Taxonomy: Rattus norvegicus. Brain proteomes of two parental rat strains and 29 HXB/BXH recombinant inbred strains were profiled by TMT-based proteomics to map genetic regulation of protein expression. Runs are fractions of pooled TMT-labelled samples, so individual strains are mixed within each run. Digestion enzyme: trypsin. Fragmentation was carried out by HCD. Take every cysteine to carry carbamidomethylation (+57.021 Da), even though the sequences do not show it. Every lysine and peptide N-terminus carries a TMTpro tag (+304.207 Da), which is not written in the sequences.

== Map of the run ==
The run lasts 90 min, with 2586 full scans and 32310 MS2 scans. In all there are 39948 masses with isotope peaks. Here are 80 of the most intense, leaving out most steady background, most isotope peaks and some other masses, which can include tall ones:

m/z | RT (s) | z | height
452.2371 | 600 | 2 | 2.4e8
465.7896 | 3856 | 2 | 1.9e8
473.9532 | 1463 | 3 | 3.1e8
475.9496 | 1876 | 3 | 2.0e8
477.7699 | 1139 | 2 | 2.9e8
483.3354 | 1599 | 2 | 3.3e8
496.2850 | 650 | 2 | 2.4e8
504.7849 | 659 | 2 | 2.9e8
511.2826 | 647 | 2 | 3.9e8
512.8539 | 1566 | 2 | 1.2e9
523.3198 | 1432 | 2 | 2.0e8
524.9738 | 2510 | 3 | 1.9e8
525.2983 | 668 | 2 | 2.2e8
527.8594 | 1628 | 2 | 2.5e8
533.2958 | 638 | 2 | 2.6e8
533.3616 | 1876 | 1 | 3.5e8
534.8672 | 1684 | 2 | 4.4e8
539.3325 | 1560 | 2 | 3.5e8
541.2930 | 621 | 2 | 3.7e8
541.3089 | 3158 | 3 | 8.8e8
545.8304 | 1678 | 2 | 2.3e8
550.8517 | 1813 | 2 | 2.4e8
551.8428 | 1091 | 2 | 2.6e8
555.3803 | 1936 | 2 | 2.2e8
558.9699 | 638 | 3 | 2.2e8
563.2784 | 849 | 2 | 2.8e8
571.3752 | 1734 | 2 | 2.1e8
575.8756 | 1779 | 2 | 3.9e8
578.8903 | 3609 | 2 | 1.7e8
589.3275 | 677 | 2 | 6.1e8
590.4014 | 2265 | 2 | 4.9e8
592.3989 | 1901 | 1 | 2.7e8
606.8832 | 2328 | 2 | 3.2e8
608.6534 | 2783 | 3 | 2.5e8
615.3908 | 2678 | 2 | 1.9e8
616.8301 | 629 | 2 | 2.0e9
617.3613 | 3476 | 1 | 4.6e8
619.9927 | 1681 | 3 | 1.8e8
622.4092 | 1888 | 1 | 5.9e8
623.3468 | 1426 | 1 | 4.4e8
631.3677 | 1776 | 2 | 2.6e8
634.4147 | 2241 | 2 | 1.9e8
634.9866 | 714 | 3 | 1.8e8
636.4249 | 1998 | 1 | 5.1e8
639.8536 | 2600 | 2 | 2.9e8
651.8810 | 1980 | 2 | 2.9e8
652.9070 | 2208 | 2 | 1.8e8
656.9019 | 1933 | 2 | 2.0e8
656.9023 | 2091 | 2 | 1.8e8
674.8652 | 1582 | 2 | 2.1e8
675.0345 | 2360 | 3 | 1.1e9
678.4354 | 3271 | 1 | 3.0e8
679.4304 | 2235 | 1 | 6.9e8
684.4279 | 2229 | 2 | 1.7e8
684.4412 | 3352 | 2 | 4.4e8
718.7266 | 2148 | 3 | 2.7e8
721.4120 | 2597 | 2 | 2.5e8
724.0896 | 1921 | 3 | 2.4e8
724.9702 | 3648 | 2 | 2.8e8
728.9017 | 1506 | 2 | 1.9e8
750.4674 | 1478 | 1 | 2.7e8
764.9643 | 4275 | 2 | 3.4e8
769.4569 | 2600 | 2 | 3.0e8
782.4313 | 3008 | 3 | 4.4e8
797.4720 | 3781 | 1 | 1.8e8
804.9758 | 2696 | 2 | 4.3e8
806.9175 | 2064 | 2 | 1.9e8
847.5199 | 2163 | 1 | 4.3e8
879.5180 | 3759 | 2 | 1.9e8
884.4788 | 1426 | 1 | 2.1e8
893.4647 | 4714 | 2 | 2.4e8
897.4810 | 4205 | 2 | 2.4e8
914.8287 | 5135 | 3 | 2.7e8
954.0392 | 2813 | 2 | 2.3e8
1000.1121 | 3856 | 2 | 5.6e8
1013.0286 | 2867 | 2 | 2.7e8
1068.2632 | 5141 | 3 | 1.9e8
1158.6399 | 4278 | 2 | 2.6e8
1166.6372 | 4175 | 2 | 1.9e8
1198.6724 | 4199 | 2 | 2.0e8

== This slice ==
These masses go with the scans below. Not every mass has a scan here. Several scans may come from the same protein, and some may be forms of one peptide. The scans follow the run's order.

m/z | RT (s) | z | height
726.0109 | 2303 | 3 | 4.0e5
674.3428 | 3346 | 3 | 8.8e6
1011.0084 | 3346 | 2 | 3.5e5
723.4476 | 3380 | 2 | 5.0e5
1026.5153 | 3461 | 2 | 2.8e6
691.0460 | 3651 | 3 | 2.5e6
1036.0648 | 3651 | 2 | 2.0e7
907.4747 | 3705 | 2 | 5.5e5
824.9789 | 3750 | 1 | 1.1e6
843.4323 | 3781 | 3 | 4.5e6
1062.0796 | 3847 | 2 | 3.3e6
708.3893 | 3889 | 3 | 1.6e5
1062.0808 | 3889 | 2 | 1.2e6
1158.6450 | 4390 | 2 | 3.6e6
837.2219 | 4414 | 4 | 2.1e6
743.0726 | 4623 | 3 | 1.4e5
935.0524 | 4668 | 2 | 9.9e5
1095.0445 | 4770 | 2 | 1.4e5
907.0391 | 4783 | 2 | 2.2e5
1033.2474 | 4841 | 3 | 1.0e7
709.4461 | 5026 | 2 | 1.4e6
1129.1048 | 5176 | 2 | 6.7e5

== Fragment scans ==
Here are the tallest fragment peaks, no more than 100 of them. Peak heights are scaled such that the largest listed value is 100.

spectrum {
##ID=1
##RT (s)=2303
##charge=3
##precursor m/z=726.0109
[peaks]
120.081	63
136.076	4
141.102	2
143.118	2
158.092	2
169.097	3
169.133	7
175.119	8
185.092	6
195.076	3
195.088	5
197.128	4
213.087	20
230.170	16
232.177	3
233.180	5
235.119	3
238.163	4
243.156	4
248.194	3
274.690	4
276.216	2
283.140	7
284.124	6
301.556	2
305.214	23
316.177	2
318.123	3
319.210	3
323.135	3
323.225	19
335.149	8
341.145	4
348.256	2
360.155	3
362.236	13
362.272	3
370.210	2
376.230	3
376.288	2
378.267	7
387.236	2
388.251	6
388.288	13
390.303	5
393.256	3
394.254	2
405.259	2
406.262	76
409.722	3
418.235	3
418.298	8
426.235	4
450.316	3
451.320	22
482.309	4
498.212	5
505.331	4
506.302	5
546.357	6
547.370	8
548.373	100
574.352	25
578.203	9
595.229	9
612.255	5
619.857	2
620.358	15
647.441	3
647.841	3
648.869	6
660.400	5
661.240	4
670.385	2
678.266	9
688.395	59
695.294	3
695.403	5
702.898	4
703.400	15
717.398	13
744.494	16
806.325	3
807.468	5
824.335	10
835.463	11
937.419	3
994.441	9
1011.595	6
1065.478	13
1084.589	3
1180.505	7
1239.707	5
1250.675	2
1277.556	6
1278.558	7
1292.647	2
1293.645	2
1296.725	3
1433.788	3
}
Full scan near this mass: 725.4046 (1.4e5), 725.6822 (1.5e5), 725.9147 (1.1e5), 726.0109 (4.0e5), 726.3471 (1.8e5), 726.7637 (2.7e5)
Likeliest peptide: TPANFPDAGLEM(ox)NYCR
How sure: confident, 99%
Fragment matches:
imm(F)	120.081
imm(Y)	136.076
y1-NH3+	158.092
y1+	175.119
internal PAN	283.140
internal PDA	284.124
intact tag	305.214
y2-NH3+	318.123
y2+	335.149
internal PDAG	341.145
internal FPD	360.155
a1+	378.267
b1+	406.262
y3+	498.212
a3+	546.357
b3+	574.352
y4-NH3+	595.229
y4+	612.255
a4+	660.400
b4-H2O+	670.385
b4+	688.395
y5-CH4SO+	695.294
a5+	807.468
y6-CH4SO+	824.335
b5+	835.463
y7-CH4SO+	937.419
y8-CH4SO+	994.441
y9-CH4SO+	1065.478
y10-CH4SO+	1180.505
y11-CH4SO+	1277.556
y11-CH4SO+ 13C	1278.558

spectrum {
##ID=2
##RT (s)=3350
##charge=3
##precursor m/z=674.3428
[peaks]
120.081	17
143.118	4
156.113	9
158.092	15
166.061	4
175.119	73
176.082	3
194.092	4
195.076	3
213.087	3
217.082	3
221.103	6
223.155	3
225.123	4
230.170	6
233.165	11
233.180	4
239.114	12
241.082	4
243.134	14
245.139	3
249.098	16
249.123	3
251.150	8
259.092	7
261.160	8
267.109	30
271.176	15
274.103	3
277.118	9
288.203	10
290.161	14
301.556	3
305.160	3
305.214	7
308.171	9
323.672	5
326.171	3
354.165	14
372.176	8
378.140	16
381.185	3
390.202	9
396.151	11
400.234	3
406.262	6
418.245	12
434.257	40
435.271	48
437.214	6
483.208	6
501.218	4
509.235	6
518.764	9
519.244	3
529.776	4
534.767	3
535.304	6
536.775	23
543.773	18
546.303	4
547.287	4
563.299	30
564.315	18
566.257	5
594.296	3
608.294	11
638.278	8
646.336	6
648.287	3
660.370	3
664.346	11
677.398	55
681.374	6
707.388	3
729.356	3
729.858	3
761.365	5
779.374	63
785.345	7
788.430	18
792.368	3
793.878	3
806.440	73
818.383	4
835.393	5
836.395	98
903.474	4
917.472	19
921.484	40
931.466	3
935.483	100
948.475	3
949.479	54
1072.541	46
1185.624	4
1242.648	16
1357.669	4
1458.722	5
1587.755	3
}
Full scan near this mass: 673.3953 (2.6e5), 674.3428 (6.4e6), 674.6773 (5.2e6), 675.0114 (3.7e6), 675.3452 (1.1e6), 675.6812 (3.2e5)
Likeliest peptide: EETDGLHEELEFIR
How sure: confident, 99%
Fragment matches:
imm(F)	120.081
y1-NH3+	158.092
y1+	175.119
internal TD	217.082
internal LH-CO	223.155
internal EL-H2O	225.123
internal FI-CO	233.165
internal HE-CO	239.114
internal EE-H2O	241.082
internal EL	243.134
internal HE-H2O	249.098
internal EF-CO	249.123
internal LH	251.150
internal EE	259.092
internal FI	261.160
internal HE	267.109
y2-NH3+	271.176
internal TDG	274.103
internal EF	277.118
y2+	288.203
intact tag	305.214
internal GLH	308.171
internal EEL-H2O	354.165
internal EEL	372.176
internal HEE-H2O	378.140
internal LEF	390.202
internal HEE	396.151
a1+	406.262
y3-NH3+	418.245
b1+	434.257
y3+	435.271
internal GLHE	437.214
internal EELE	501.218
internal LHEE	509.235
internal ELEF	519.244
b7-H2O++	534.767
a2+	535.304
y8++	536.775
b7++	543.773
y4-H2O+	546.303
y4-NH3+	547.287
b2+	563.299
y4+	564.315
b8++	608.294
b3-H2O+	646.336
y5-NH3+	660.370
b3+	664.346
y5+	677.398
b10++	729.356
y12++	729.858
b4-H2O+	761.365
b4+	779.374
y6-H2O+	788.430
b11++	793.878
y6+	806.440
b5-H2O+	818.383
b5+	836.395
y7-H2O+	917.472
a6+	921.484
b6-H2O+	931.466
y7+	935.483
b6+	949.479
y8+	1072.541
y9+	1185.624
y10+	1242.648
y11+	1357.669
y12+	1458.722
y13+	1587.755

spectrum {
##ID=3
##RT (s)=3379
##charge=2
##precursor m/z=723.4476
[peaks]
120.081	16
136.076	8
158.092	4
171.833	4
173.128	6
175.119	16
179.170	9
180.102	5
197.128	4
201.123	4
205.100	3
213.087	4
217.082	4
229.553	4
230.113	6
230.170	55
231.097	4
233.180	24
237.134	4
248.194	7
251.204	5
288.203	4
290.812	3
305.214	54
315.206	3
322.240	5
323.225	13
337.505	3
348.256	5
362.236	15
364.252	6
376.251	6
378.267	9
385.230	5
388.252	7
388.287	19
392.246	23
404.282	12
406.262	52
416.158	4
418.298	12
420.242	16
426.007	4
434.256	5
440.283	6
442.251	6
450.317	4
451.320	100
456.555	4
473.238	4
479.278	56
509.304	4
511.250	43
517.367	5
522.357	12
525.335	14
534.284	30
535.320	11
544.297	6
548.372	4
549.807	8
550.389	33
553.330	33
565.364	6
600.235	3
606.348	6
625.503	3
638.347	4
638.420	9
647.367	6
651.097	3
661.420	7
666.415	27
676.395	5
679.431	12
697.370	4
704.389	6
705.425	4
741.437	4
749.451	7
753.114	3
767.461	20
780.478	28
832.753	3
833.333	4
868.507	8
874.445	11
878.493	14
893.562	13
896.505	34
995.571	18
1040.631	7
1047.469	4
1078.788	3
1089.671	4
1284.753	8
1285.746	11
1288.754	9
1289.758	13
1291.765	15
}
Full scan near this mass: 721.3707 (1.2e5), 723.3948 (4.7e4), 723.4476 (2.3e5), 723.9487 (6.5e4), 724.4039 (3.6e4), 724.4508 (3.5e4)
Likeliest peptide: TFLTEVK
How sure: confident, 99%
Fragment matches:
imm(F)	120.081
intact tag	305.214
a1+	378.267
b1+	406.262
y1+	451.320
a2+	525.335
b2-H2O+	535.320
y2+	550.389
b2+	553.330
a3+	638.420
y3-H2O+	661.420
b3+	666.415
y3+	679.431
b4-H2O+	749.451
b4+	767.461
y4+	780.478
a5+	868.507
b5-H2O+	878.493
y5+	893.562
b5+	896.505
b6+	995.571
y6+	1040.631

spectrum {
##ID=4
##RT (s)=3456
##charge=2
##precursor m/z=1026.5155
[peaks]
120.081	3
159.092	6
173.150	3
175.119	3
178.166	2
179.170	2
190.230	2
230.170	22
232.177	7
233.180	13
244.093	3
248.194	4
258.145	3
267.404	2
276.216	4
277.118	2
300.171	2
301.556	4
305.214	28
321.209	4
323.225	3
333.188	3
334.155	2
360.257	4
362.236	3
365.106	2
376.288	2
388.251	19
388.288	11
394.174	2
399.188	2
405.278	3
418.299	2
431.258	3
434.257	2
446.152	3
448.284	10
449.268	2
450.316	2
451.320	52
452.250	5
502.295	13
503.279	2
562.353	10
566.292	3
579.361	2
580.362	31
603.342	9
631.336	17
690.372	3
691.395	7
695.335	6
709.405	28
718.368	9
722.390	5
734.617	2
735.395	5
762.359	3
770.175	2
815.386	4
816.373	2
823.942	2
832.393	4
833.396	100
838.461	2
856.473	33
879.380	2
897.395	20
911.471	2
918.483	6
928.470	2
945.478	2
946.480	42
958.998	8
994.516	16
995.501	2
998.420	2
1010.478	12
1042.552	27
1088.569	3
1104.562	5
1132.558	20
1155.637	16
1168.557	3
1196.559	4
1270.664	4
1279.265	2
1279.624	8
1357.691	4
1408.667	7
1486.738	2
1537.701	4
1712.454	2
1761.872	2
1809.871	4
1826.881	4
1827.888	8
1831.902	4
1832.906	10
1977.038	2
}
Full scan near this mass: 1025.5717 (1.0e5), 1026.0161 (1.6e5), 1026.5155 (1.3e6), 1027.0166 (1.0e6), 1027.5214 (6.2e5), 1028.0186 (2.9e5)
Likeliest peptide: M(ox)NESDIWFEEK
How sure: confident, 99%
Fragment matches:
imm(F)	120.081
imm(W)	159.092
intact tag	305.214
internal NESD	446.152
y1+	451.320
b1+	452.250
b2-CH4SO+	502.295
y2-H2O+	562.353
b2+	566.292
y2+	580.362
b3-CH4SO+	631.336
y3-H2O+	691.395
b3+	695.335
y3+	709.405
b4-CH4SO+	718.368
b5-CH4SO+	833.396
y4-H2O+	838.461
y4+	856.473
b5-H2O+	879.380
b5+	897.395
b6-CH4SO+	946.480
parent-CH4SO++	994.516
b6+	1010.478
y5+	1042.552
b7-CH4SO+	1132.558
y6+	1155.637
a7+	1168.557
b7+	1196.559
y7+	1270.664
b8-CH4SO+	1279.624
y8+	1357.691
b9-CH4SO+	1408.667
y9+	1486.738

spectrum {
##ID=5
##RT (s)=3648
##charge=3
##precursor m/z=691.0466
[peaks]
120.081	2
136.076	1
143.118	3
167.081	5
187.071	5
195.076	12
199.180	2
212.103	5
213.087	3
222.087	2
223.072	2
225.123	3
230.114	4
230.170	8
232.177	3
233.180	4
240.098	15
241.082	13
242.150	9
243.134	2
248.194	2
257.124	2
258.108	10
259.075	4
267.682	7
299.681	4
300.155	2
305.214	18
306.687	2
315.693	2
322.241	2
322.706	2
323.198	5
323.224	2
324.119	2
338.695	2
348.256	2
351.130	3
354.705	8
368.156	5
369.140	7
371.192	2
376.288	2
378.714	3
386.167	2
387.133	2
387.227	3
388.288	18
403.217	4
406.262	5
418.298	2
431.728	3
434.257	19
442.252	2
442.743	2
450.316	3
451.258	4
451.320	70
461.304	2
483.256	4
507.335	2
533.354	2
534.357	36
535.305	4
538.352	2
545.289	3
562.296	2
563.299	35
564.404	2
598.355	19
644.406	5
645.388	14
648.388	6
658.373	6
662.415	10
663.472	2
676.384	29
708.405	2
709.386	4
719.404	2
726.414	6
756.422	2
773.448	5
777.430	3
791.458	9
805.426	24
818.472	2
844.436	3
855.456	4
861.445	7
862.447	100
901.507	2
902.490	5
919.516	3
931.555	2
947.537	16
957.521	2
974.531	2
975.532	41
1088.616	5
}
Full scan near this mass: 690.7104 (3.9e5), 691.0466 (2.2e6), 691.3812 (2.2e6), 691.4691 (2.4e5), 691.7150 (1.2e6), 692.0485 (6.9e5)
Likeliest peptide: EELEGLIQEQM(ox)K
How sure: confident, 99%
Fragment matches:
internal EG	187.071
internal EL-H2O	225.123
internal QE-CO	230.114
internal QE-H2O	240.098
internal IQ	242.150
internal EL	243.134
internal QE	258.108
y2-CH4SO++	267.682
y2++	299.681
internal LEG	300.155
intact tag	305.214
internal QEQ-H2O	368.156
internal IQE	371.192
internal QEQ	386.167
a1+	406.262
b1+	434.257
y1+	451.320
y5-H2O++	483.256
y2-CH4SO+	534.357
a2+	535.305
b2-H2O+	545.289
b2+	563.299
y2+	598.355
a3+	648.388
b3-H2O+	658.373
y3-CH4SO+	662.415
b3+	676.384
y3-H2O+	708.405
y3-NH3+	709.386
y3+	726.414
a4+	777.430
y4-CH4SO+	791.458
b4+	805.426
b5-H2O+	844.436
y4+	855.456
b5+	862.447
y5-CH4SO+	919.516
a6+	947.537
b6-H2O+	957.521
b6+	975.532
b7+	1088.616

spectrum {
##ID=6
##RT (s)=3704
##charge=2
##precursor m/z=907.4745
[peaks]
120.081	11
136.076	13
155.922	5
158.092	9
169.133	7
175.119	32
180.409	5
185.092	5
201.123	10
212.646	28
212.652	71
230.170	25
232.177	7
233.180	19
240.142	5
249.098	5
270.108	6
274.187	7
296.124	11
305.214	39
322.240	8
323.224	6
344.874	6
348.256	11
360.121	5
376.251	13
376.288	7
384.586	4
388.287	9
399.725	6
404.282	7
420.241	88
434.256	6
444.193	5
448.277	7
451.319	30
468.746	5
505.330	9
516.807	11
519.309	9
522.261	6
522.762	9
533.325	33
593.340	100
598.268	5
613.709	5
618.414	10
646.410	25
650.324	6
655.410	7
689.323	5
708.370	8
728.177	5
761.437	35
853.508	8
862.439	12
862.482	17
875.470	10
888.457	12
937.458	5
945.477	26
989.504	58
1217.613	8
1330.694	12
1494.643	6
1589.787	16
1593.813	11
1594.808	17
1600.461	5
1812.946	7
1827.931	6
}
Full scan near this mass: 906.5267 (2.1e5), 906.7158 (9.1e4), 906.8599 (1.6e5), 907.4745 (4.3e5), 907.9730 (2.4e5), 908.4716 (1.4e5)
Likeliest peptide: DIIDTPM(ox)DFATVR
How sure: fairly confident, 90%
Fragment matches:
imm(F)	120.081
y1-NH3+	158.092
y1+	175.119
y2+	274.187
intact tag	305.214
internal PM(ox)D	360.121
b1+	420.241
a2+	505.330
b2+	533.325
y5+	593.340
a3+	618.414
b3+	646.410
y6+	708.370
b4+	761.437
b5+	862.482
parent-CH4SO++	875.470
y8-CH4SO+	888.457
y9-CH4SO+	989.504
y11-CH4SO+	1217.613
y12-CH4SO+	1330.694

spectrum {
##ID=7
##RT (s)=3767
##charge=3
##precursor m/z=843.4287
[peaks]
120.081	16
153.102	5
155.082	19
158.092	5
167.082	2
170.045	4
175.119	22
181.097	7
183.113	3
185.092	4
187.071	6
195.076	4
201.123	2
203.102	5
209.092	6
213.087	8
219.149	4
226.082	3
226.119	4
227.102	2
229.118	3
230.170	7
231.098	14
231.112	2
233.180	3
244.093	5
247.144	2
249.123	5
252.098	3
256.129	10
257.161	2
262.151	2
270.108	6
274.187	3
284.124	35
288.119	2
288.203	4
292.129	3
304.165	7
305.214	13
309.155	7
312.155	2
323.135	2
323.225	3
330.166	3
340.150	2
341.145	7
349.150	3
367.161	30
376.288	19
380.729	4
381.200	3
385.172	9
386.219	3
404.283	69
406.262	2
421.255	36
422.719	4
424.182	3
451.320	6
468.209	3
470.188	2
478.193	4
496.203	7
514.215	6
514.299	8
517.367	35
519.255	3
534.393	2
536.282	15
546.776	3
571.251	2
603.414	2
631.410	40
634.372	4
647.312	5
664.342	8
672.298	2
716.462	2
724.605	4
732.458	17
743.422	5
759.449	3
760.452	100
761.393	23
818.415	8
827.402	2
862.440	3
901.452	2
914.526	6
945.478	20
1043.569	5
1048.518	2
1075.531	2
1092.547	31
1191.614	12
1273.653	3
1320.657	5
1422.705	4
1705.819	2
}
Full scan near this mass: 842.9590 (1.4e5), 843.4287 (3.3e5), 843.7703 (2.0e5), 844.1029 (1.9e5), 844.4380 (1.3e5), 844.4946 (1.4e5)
Likeliest peptide: VINEPGETEVFM(ox)TPQDFVR
How sure: confident, 99%
Fragment matches:
imm(F)	120.081
internal PG	155.082
y1-NH3+	158.092
y1+	175.119
internal GE	187.071
internal EV-CO	201.123
internal ET-CO	203.102
internal EP-H2O	209.092
internal ET-H2O	213.087
internal VF-CO	219.149
internal NE-H2O	226.082
internal PQ	226.119
internal EP	227.102
internal EV	229.118
internal ET	231.098
internal NE	244.093
internal VF	247.144
y2-NH3+	257.161
internal GET-H2O	270.108
y2+	274.187
internal EPG	284.124
internal GET	288.119
intact tag	305.214
internal TEV-H2O	312.155
internal NEP-H2O	323.135
internal TEV	330.166
internal NEP	341.145
a1+	376.288
y6++	381.200
internal PGET	385.172
b1+	404.283
y3+	421.255
y7-H2O++	422.719
internal PGETE	514.215
b2+	517.367
y4-NH3+	519.255
y4+	536.282
a3+	603.414
b3+	631.410
y5-NH3+	647.312
y5+	664.342
a4+	732.458
b4-NH3+	743.422
b4+	760.452
y6+	761.393
y7+	862.440
b6+	914.526
y8-CH4SO+	945.478
b7+	1043.569
y9-CH4SO+	1092.547
y10-CH4SO+	1191.614
b9+	1273.653
y11-CH4SO+	1320.657

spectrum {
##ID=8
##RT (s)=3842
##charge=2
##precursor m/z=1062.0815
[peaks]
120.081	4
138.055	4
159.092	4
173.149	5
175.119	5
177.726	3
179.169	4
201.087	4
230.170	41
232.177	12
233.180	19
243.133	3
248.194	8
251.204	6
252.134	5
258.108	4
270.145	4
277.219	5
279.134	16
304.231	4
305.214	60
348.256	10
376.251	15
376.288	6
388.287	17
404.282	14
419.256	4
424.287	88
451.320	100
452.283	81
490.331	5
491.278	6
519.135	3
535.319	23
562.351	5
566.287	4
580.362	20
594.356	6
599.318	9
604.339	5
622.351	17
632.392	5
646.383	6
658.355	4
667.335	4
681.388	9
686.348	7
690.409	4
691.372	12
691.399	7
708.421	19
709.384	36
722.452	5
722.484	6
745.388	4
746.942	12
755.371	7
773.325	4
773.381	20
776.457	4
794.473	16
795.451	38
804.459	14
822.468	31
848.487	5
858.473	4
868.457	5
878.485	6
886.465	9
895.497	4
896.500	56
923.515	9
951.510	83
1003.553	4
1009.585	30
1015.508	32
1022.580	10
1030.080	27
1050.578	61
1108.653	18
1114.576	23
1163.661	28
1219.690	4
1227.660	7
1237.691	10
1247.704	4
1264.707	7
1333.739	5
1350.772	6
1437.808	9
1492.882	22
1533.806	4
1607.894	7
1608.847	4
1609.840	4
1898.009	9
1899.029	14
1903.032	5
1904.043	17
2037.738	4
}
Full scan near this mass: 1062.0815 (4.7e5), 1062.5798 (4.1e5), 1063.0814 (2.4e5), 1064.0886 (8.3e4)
Likeliest peptide: FM(ox)SSIEVITSQEK
How sure: confident, 99%
Fragment matches:
imm(F)	120.081
internal IE	243.133
internal QE	258.108
intact tag	305.214
a1+	424.287
y1+	451.320
b1+	452.283
b2-CH4SO+	535.319
y2-H2O+	562.351
y2+	580.362
b2+	599.318
b3-CH4SO+	622.351
a3+	658.355
b3+	686.348
y3-H2O+	690.409
y3-NH3+	691.399
y3+	708.421
b4-CH4SO+	709.384
a4+	745.388
b4-H2O+	755.371
b4+	773.381
y4+	795.451
b5-CH4SO+	822.468
a5+	858.473
b5-H2O+	868.457
y5-H2O+	878.485
b5+	886.465
y5+	896.500
b6-CH4SO+	951.510
y6+	1009.585
b6+	1015.508
parent-CH4SO++	1030.080
b7-CH4SO+	1050.578
y7+	1108.653
b7+	1114.576
b8-CH4SO+	1163.661
y8-H2O+	1219.690
b8+	1227.660
y8+	1237.691
b9-CH4SO+	1264.707
y9+	1350.772
y10+	1437.808
b12-CH4SO+	1608.847
b12-CH4SO+ 13C	1609.840

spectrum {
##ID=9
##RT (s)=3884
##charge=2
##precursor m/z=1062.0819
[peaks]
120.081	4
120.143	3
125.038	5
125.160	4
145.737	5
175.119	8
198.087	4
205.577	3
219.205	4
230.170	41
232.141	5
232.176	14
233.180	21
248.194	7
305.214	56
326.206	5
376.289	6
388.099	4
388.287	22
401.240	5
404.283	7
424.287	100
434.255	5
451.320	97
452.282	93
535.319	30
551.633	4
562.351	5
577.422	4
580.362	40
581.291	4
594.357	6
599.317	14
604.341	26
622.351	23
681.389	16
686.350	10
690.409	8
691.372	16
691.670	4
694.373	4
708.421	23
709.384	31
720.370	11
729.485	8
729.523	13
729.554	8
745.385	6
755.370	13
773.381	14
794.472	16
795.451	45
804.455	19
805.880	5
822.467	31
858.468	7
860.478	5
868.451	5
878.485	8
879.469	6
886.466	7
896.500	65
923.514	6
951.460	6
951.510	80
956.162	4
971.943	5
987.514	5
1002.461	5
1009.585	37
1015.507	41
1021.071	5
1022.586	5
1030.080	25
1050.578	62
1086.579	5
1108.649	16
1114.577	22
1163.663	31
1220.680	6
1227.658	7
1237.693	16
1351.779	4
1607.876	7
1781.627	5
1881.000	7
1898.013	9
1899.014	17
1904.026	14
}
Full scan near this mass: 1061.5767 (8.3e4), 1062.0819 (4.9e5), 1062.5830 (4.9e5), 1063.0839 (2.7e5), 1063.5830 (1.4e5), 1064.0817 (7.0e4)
The same precursor as scan 8. Shared peaks include that scan's y1+, y2+, y3+, y4+, y5+, y6+, y7+ and y8+.
Likeliest peptide: FM(ox)SSIEVITSQEK
How sure: confident, 99%
Fragment matches:
imm(F)	120.081
intact tag	305.214
internal VITS	401.240
a1+	424.287
y1+	451.320
b1+	452.282
b2-CH4SO+	535.319
y2-H2O+	562.351
y2+	580.362
b2+	599.317
b3-CH4SO+	622.351
b3+	686.350
y3-H2O+	690.409
y3+	708.421
b4-CH4SO+	709.384
a4+	745.385
b4-H2O+	755.370
b4+	773.381
y4+	795.451
b5-CH4SO+	822.467
a5+	858.468
b5-H2O+	868.451
y5-H2O+	878.485
y5-NH3+	879.469
b5+	886.466
y5+	896.500
b6-CH4SO+	951.510
a6+	987.514
y6+	1009.585
b6+	1015.507
parent-CH4SO++	1030.080
b7-CH4SO+	1050.578
a7+	1086.579
y7+	1108.649
b7+	1114.577
b8-CH4SO+	1163.663
b8+	1227.658
y8+	1237.693
y12-CH4SO+	1607.876

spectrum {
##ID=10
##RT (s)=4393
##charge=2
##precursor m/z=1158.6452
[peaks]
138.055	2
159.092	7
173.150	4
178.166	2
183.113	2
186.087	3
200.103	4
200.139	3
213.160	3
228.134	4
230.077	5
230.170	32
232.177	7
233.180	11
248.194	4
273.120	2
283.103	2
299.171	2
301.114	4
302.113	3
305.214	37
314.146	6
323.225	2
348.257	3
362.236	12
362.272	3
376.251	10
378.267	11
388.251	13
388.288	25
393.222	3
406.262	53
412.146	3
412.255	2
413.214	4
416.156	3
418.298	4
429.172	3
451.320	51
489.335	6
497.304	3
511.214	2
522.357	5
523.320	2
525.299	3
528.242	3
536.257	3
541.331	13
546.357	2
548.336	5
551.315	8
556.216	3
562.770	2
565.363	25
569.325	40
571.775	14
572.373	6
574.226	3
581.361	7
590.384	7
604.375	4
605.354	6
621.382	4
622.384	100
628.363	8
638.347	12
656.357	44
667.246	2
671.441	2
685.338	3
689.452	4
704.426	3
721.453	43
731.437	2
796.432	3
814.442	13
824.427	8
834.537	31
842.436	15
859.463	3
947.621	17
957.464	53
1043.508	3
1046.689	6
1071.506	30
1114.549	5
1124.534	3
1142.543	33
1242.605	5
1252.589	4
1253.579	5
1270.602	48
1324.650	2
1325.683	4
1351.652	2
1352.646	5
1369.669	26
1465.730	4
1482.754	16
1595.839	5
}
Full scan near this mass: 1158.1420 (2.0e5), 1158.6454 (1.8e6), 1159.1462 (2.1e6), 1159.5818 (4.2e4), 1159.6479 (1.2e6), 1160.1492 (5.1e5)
Likeliest peptide: TYSWDNAQVILVGNK
How sure: leaning, 80%
Other possibilities: TYSWDNAQVLLVGNK (doubtful, 20%)
Mass alone cannot separate the I and L versions.
Fragment matches (top candidate):
imm(W)	159.092
internal NA	186.087
internal AQ	200.103
internal QV-CO	200.139
internal VI	213.160
internal QV	228.134
internal DN	230.077
internal AQV	299.171
internal DNA	301.114
internal WD	302.113
intact tag	305.214
internal NAQ	314.146
a1+	378.267
b1+	406.262
internal AQVI	412.255
internal NAQV	413.214
internal WDN	416.156
internal DNAQ	429.172
y1+	451.320
a2+	541.331
y2-NH3+	548.336
b2-H2O+	551.315
y2+	565.363
b2+	569.325
y3-H2O+	604.375
y3-NH3+	605.354
y3+	622.384
a3+	628.363
b3-H2O+	638.347
b3+	656.357
y4-NH3+	704.426
y4+	721.453
a4+	814.442
b4-H2O+	824.427
y5+	834.537
b4+	842.436
y6+	947.621
b5+	957.464
a6+	1043.508
y7+	1046.689
b6+	1071.506
a7+	1114.549
b7-H2O+	1124.534
b7+	1142.543
a8+	1242.605
b8-H2O+	1252.589
b8-NH3+	1253.579
b8+	1270.602
b9-H2O+	1351.652
b9-NH3+	1352.646
b9+	1369.669
b10-NH3+	1465.730
b10+	1482.754
b11+	1595.839

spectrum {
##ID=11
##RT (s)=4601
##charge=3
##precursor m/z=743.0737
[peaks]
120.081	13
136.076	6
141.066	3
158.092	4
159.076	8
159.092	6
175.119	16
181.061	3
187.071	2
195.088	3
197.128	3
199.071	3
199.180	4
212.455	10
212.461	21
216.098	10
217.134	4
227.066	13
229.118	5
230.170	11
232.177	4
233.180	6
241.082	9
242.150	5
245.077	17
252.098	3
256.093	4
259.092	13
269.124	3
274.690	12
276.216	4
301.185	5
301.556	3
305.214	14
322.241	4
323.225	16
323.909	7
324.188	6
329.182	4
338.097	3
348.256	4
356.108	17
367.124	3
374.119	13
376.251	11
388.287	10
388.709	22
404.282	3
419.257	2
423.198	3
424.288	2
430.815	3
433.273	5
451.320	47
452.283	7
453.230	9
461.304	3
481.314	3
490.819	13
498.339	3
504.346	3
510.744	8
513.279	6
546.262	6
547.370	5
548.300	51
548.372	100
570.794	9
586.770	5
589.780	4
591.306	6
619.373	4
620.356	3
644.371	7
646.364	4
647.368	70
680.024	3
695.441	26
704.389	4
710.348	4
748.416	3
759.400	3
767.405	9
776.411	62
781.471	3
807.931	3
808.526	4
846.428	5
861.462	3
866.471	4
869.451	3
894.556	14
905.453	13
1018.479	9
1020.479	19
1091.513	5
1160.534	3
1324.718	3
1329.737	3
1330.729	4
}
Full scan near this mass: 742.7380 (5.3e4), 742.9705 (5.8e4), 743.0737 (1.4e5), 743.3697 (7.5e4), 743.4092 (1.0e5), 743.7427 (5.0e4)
Likeliest peptide: AGDVEEDASQLIFPK
How sure: confident, 99%
Fragment matches:
imm(F)	120.081
internal AS-H2O	141.066
internal AS	159.076
internal DA	187.071
internal SQ	216.098
internal ED-H2O	227.066
internal VE	229.118
internal EE-H2O	241.082
internal QL	242.150
internal ED	245.077
internal EE	259.092
y2++	274.690
intact tag	305.214
internal SQL	329.182
a1+	348.256
internal EED-H2O	356.108
internal EED	374.119
b1+	376.251
b2+	433.273
y1+	451.320
y5++	461.304
b3+	548.300
y2+	548.372
a4+	619.373
b4+	647.368
y3+	695.441
a5+	748.416
b5+	776.411
y4+	808.526
b6+	905.453
b7+	1020.479
b8+	1091.513
b9-H2O+	1160.534

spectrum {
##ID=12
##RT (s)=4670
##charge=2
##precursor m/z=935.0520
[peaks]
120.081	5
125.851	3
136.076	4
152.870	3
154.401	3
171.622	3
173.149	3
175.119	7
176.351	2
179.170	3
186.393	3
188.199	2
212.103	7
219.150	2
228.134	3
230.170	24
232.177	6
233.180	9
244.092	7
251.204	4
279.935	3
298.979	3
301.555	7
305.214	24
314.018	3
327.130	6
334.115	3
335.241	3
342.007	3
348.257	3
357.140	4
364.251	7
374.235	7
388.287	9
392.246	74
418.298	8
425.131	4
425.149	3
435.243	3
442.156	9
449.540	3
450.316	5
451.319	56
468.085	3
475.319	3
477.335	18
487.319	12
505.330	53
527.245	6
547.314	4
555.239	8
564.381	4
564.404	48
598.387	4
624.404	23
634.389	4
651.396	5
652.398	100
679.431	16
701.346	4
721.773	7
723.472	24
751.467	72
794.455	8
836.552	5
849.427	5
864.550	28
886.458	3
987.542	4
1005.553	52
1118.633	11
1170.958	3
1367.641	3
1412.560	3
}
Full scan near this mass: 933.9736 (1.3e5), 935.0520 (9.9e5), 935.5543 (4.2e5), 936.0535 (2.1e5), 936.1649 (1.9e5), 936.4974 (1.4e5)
Likeliest peptide: SIFVLPNDDLK
How sure: confident, 99%
Fragment matches:
imm(F)	120.081
internal PN	212.103
intact tag	305.214
internal PND	327.130
a1+	364.251
b1+	392.246
internal PNDD	442.156
y1+	451.319
a2+	477.335
b2-H2O+	487.319
b2+	505.330
internal PNDDL	555.239
y2+	564.404
a3+	624.404
b3-H2O+	634.389
b3+	652.398
y3+	679.431
a4+	723.472
b4+	751.467
y4+	794.455
a5+	836.552
b5+	864.550
y6-H2O+	987.542
y6+	1005.553
y7+	1118.633

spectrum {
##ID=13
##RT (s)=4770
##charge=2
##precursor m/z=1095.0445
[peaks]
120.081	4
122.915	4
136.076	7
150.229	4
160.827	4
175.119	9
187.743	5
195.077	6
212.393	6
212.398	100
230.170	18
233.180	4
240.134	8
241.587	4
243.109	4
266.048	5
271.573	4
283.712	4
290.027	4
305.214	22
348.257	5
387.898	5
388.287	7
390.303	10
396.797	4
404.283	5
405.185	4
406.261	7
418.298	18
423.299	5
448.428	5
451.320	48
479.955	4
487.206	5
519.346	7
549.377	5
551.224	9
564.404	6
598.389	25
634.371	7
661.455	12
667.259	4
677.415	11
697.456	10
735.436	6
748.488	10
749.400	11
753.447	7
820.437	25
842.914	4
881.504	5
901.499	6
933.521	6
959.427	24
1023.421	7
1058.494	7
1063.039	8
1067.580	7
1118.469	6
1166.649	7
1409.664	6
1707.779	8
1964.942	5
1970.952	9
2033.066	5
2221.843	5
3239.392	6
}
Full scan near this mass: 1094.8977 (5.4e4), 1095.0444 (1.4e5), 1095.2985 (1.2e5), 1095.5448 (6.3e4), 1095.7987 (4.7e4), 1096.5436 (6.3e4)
Likeliest peptide: ITFSQWVPLM(ox)DESCR
How sure: fairly confident, 90%
Fragment matches:
imm(F)	120.081
y1+	175.119
intact tag	305.214
a1+	390.303
b1+	418.298
b2+	519.346
y4+	551.224
b4-H2O+	735.436
b4+	753.447
b5+	881.504
y8-CH4SO+	959.427
y8+	1023.421
y9-CH4SO+	1058.494
parent-CH4SO++	1063.039
b6+	1067.580
b7+	1166.649
y14-CH4SO+	1707.779

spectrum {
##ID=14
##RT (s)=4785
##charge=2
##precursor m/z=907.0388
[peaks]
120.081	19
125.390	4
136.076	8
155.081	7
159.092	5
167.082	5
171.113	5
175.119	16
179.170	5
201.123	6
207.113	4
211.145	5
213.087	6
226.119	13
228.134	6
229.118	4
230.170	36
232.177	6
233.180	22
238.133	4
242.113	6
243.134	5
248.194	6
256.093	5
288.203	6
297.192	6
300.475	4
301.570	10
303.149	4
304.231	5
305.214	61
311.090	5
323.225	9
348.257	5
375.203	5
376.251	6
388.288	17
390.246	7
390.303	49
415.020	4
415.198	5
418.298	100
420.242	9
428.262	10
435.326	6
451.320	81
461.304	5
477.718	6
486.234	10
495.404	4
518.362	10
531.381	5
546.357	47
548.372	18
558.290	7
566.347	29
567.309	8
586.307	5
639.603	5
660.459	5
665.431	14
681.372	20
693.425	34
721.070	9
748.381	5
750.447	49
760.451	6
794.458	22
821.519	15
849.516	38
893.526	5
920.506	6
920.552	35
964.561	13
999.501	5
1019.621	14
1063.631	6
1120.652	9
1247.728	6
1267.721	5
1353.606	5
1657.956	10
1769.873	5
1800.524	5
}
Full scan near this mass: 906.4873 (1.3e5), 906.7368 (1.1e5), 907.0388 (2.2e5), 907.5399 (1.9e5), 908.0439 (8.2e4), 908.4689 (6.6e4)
Likeliest peptide: LQFGVAVIDDK
How sure: tentative, 50%
Other possibilities: LQFGVAVLDDK (tentative, 50%)
Mass alone cannot separate the I and L versions.
Fragment matches (top candidate):
imm(F)	120.081
internal VA	171.113
internal ID-CO	201.123
internal GVA	228.134
internal ID	229.118
intact tag	305.214
internal FGVA	375.203
a1+	390.303
b1+	418.298
y1+	451.320
a2+	518.362
b2+	546.357
y2+	566.347
a3+	665.431
y3+	681.372
b3+	693.425
b4+	750.447
y4+	794.458
a5+	821.519
b5+	849.516
y5+	893.526
b6+	920.552
y6+	964.561
b7+	1019.621
y7+	1063.631
y8+	1120.652
b9+	1247.728
y9+	1267.721

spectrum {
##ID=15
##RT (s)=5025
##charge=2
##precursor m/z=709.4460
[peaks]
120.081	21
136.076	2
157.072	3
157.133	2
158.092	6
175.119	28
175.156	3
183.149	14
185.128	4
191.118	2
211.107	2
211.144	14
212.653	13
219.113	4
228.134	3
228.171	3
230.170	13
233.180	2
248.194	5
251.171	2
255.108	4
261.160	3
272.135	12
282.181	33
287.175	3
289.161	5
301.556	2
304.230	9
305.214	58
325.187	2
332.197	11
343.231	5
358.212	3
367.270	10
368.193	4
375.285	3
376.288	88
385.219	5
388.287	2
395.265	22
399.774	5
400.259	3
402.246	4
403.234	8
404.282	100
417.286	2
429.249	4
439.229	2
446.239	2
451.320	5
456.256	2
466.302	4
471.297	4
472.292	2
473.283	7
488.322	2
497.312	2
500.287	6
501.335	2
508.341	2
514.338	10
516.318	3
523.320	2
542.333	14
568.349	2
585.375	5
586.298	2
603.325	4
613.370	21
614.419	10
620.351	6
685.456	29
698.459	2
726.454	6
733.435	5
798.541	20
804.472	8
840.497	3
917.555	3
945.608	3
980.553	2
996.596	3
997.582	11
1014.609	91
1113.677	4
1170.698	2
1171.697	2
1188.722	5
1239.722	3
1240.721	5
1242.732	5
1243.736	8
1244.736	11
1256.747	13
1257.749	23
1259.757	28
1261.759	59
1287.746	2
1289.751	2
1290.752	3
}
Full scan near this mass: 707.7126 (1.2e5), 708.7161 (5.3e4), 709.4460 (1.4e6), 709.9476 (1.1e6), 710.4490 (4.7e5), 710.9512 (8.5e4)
Likeliest peptide: VPLALFALNR
How sure: confident, 99%
Fragment matches:
imm(F)	120.081
internal LA-CO	157.133
y1-NH3+	158.092
y1+	175.119
internal PL-CO	183.149
internal LA	185.128
internal FA-CO	191.118
internal PL	211.144
internal FA	219.113
internal LN	228.134
internal LF	261.160
y2-NH3+	272.135
internal PLA	282.181
y2+	289.161
intact tag	305.214
internal ALF	332.197
a1+	376.288
y3-NH3+	385.219
internal PLAL	395.265
y3+	402.246
internal ALFA	403.234
b1+	404.282
internal FALN	446.239
y4-NH3+	456.256
y4+	473.283
b2+	501.335
internal PLALF	542.333
y5-NH3+	603.325
internal PLALFA	613.370
b3+	614.419
y5+	620.351
b4+	685.456
y6+	733.435
b5+	798.541
y7+	804.472
y8+	917.555
b6+	945.608
y9-NH3+	997.582
y9+	1014.609

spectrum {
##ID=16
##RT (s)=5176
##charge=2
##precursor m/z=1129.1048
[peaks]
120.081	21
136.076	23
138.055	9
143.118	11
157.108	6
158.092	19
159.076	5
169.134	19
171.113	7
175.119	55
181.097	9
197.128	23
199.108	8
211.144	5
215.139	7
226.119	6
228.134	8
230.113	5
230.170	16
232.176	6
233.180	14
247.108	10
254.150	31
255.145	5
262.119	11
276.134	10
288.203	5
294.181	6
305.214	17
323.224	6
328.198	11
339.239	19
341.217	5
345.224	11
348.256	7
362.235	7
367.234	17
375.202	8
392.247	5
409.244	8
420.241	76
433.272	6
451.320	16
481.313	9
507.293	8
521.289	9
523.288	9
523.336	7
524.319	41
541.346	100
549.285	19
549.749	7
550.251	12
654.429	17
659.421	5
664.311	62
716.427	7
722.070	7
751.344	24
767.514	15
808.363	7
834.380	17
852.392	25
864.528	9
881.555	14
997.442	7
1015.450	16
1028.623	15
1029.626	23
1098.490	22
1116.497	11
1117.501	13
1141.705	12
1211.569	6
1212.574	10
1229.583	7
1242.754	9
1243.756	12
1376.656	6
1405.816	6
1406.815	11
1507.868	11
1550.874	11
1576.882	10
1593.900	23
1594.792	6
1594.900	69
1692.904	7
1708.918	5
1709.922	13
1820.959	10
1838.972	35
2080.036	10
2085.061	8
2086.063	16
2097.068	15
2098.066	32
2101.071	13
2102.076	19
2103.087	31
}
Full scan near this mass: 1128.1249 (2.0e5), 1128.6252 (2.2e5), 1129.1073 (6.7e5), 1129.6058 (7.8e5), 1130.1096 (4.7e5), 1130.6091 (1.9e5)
Likeliest peptide: DEDSTYTLFNLIPVGLR
How sure: confident, 99%
Fragment matches:
imm(F)	120.081
imm(Y)	136.076
internal GL-CO	143.118
y1-H2O+	157.108
y1-NH3+	158.092
internal PV-CO	169.134
internal GL	171.113
y1+	175.119
internal PV	197.128
internal IP	211.144
internal TL	215.139
internal NL	228.134
internal PVG	254.150
internal FN	262.119
y2+	288.203
intact tag	305.214
y3-NH3+	328.198
internal NLI	341.217
y3+	345.224
internal IPVG	367.234
internal LFN	375.202
a1+	392.247
b1+	420.241
a2+	521.289
y5-NH3+	524.319
y5+	541.346
b2+	549.285
y6+	654.429
b3+	664.311
b4+	751.344
y7+	767.514
b5-H2O+	834.380
b5+	852.392
y8-NH3+	864.528
y8+	881.555
b6-H2O+	997.442
b6+	1015.450
y9+	1028.623
b7-H2O+	1098.490
b7+	1116.497
b7+ 13C	1117.501
y10+	1141.705
b8-H2O+	1211.569
b8+	1229.583
y11+	1242.754
y11+ 13C	1243.756
b9+	1376.656
y12+	1405.816
y14-NH3+	1576.882
y14+	1593.900
y15+	1708.918

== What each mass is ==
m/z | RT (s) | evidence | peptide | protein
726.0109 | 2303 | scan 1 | TPANFPDAGLEM(ox)NYCR | Plg
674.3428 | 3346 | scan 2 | EETDGLHEELEFIR | Macf1
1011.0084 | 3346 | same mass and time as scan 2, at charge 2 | EETDGLHEELEFIR | Macf1
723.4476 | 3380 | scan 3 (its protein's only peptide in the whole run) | TFLTEVK | Limk2 (rests on one peptide)
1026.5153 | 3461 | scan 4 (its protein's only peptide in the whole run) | M(ox)NESDIWFEEK | Snx1 (rests on one peptide)
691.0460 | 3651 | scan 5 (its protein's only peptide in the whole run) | EELEGLIQEQM(ox)K | Add2 (rests on one peptide)
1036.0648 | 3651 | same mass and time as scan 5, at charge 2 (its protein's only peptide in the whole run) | EELEGLIQEQM(ox)K | Add2 (rests on one peptide)
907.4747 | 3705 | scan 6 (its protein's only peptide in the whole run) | DIIDTPM(ox)DFATVR | Phip (rests on one peptide)
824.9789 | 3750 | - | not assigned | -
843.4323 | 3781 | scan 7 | VINEPGETEVFM(ox)TPQDFVR | Micu1
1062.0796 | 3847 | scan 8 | FM(ox)SSIEVITSQEK | Slc8a1
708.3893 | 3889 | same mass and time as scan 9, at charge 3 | FM(ox)SSIEVITSQEK | Slc8a1
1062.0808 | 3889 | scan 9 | FM(ox)SSIEVITSQEK | Slc8a1
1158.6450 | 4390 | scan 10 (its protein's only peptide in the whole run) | TYSWDNAQVILVGNK (I or L uncertain) | Rab3b (or a close relative) (rests on one peptide)
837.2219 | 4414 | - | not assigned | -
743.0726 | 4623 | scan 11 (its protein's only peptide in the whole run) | AGDVEEDASQLIFPK | Polr2d (rests on one peptide)
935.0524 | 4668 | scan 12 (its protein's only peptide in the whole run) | SIFVLPNDDLK | Bptf (rests on one peptide)
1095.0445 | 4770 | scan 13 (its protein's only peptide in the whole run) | ITFSQWVPLM(ox)DESCR | Ephx2 (rests on one peptide)
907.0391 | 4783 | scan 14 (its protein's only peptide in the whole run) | LQFGVAVIDDK (I or L uncertain) | Klhl1 (rests on one peptide)
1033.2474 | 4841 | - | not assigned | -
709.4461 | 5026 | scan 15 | VPLALFALNR | Pepd
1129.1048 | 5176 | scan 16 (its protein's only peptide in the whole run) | DEDSTYTLFNLIPVGLR | Fgf13 (rests on one peptide)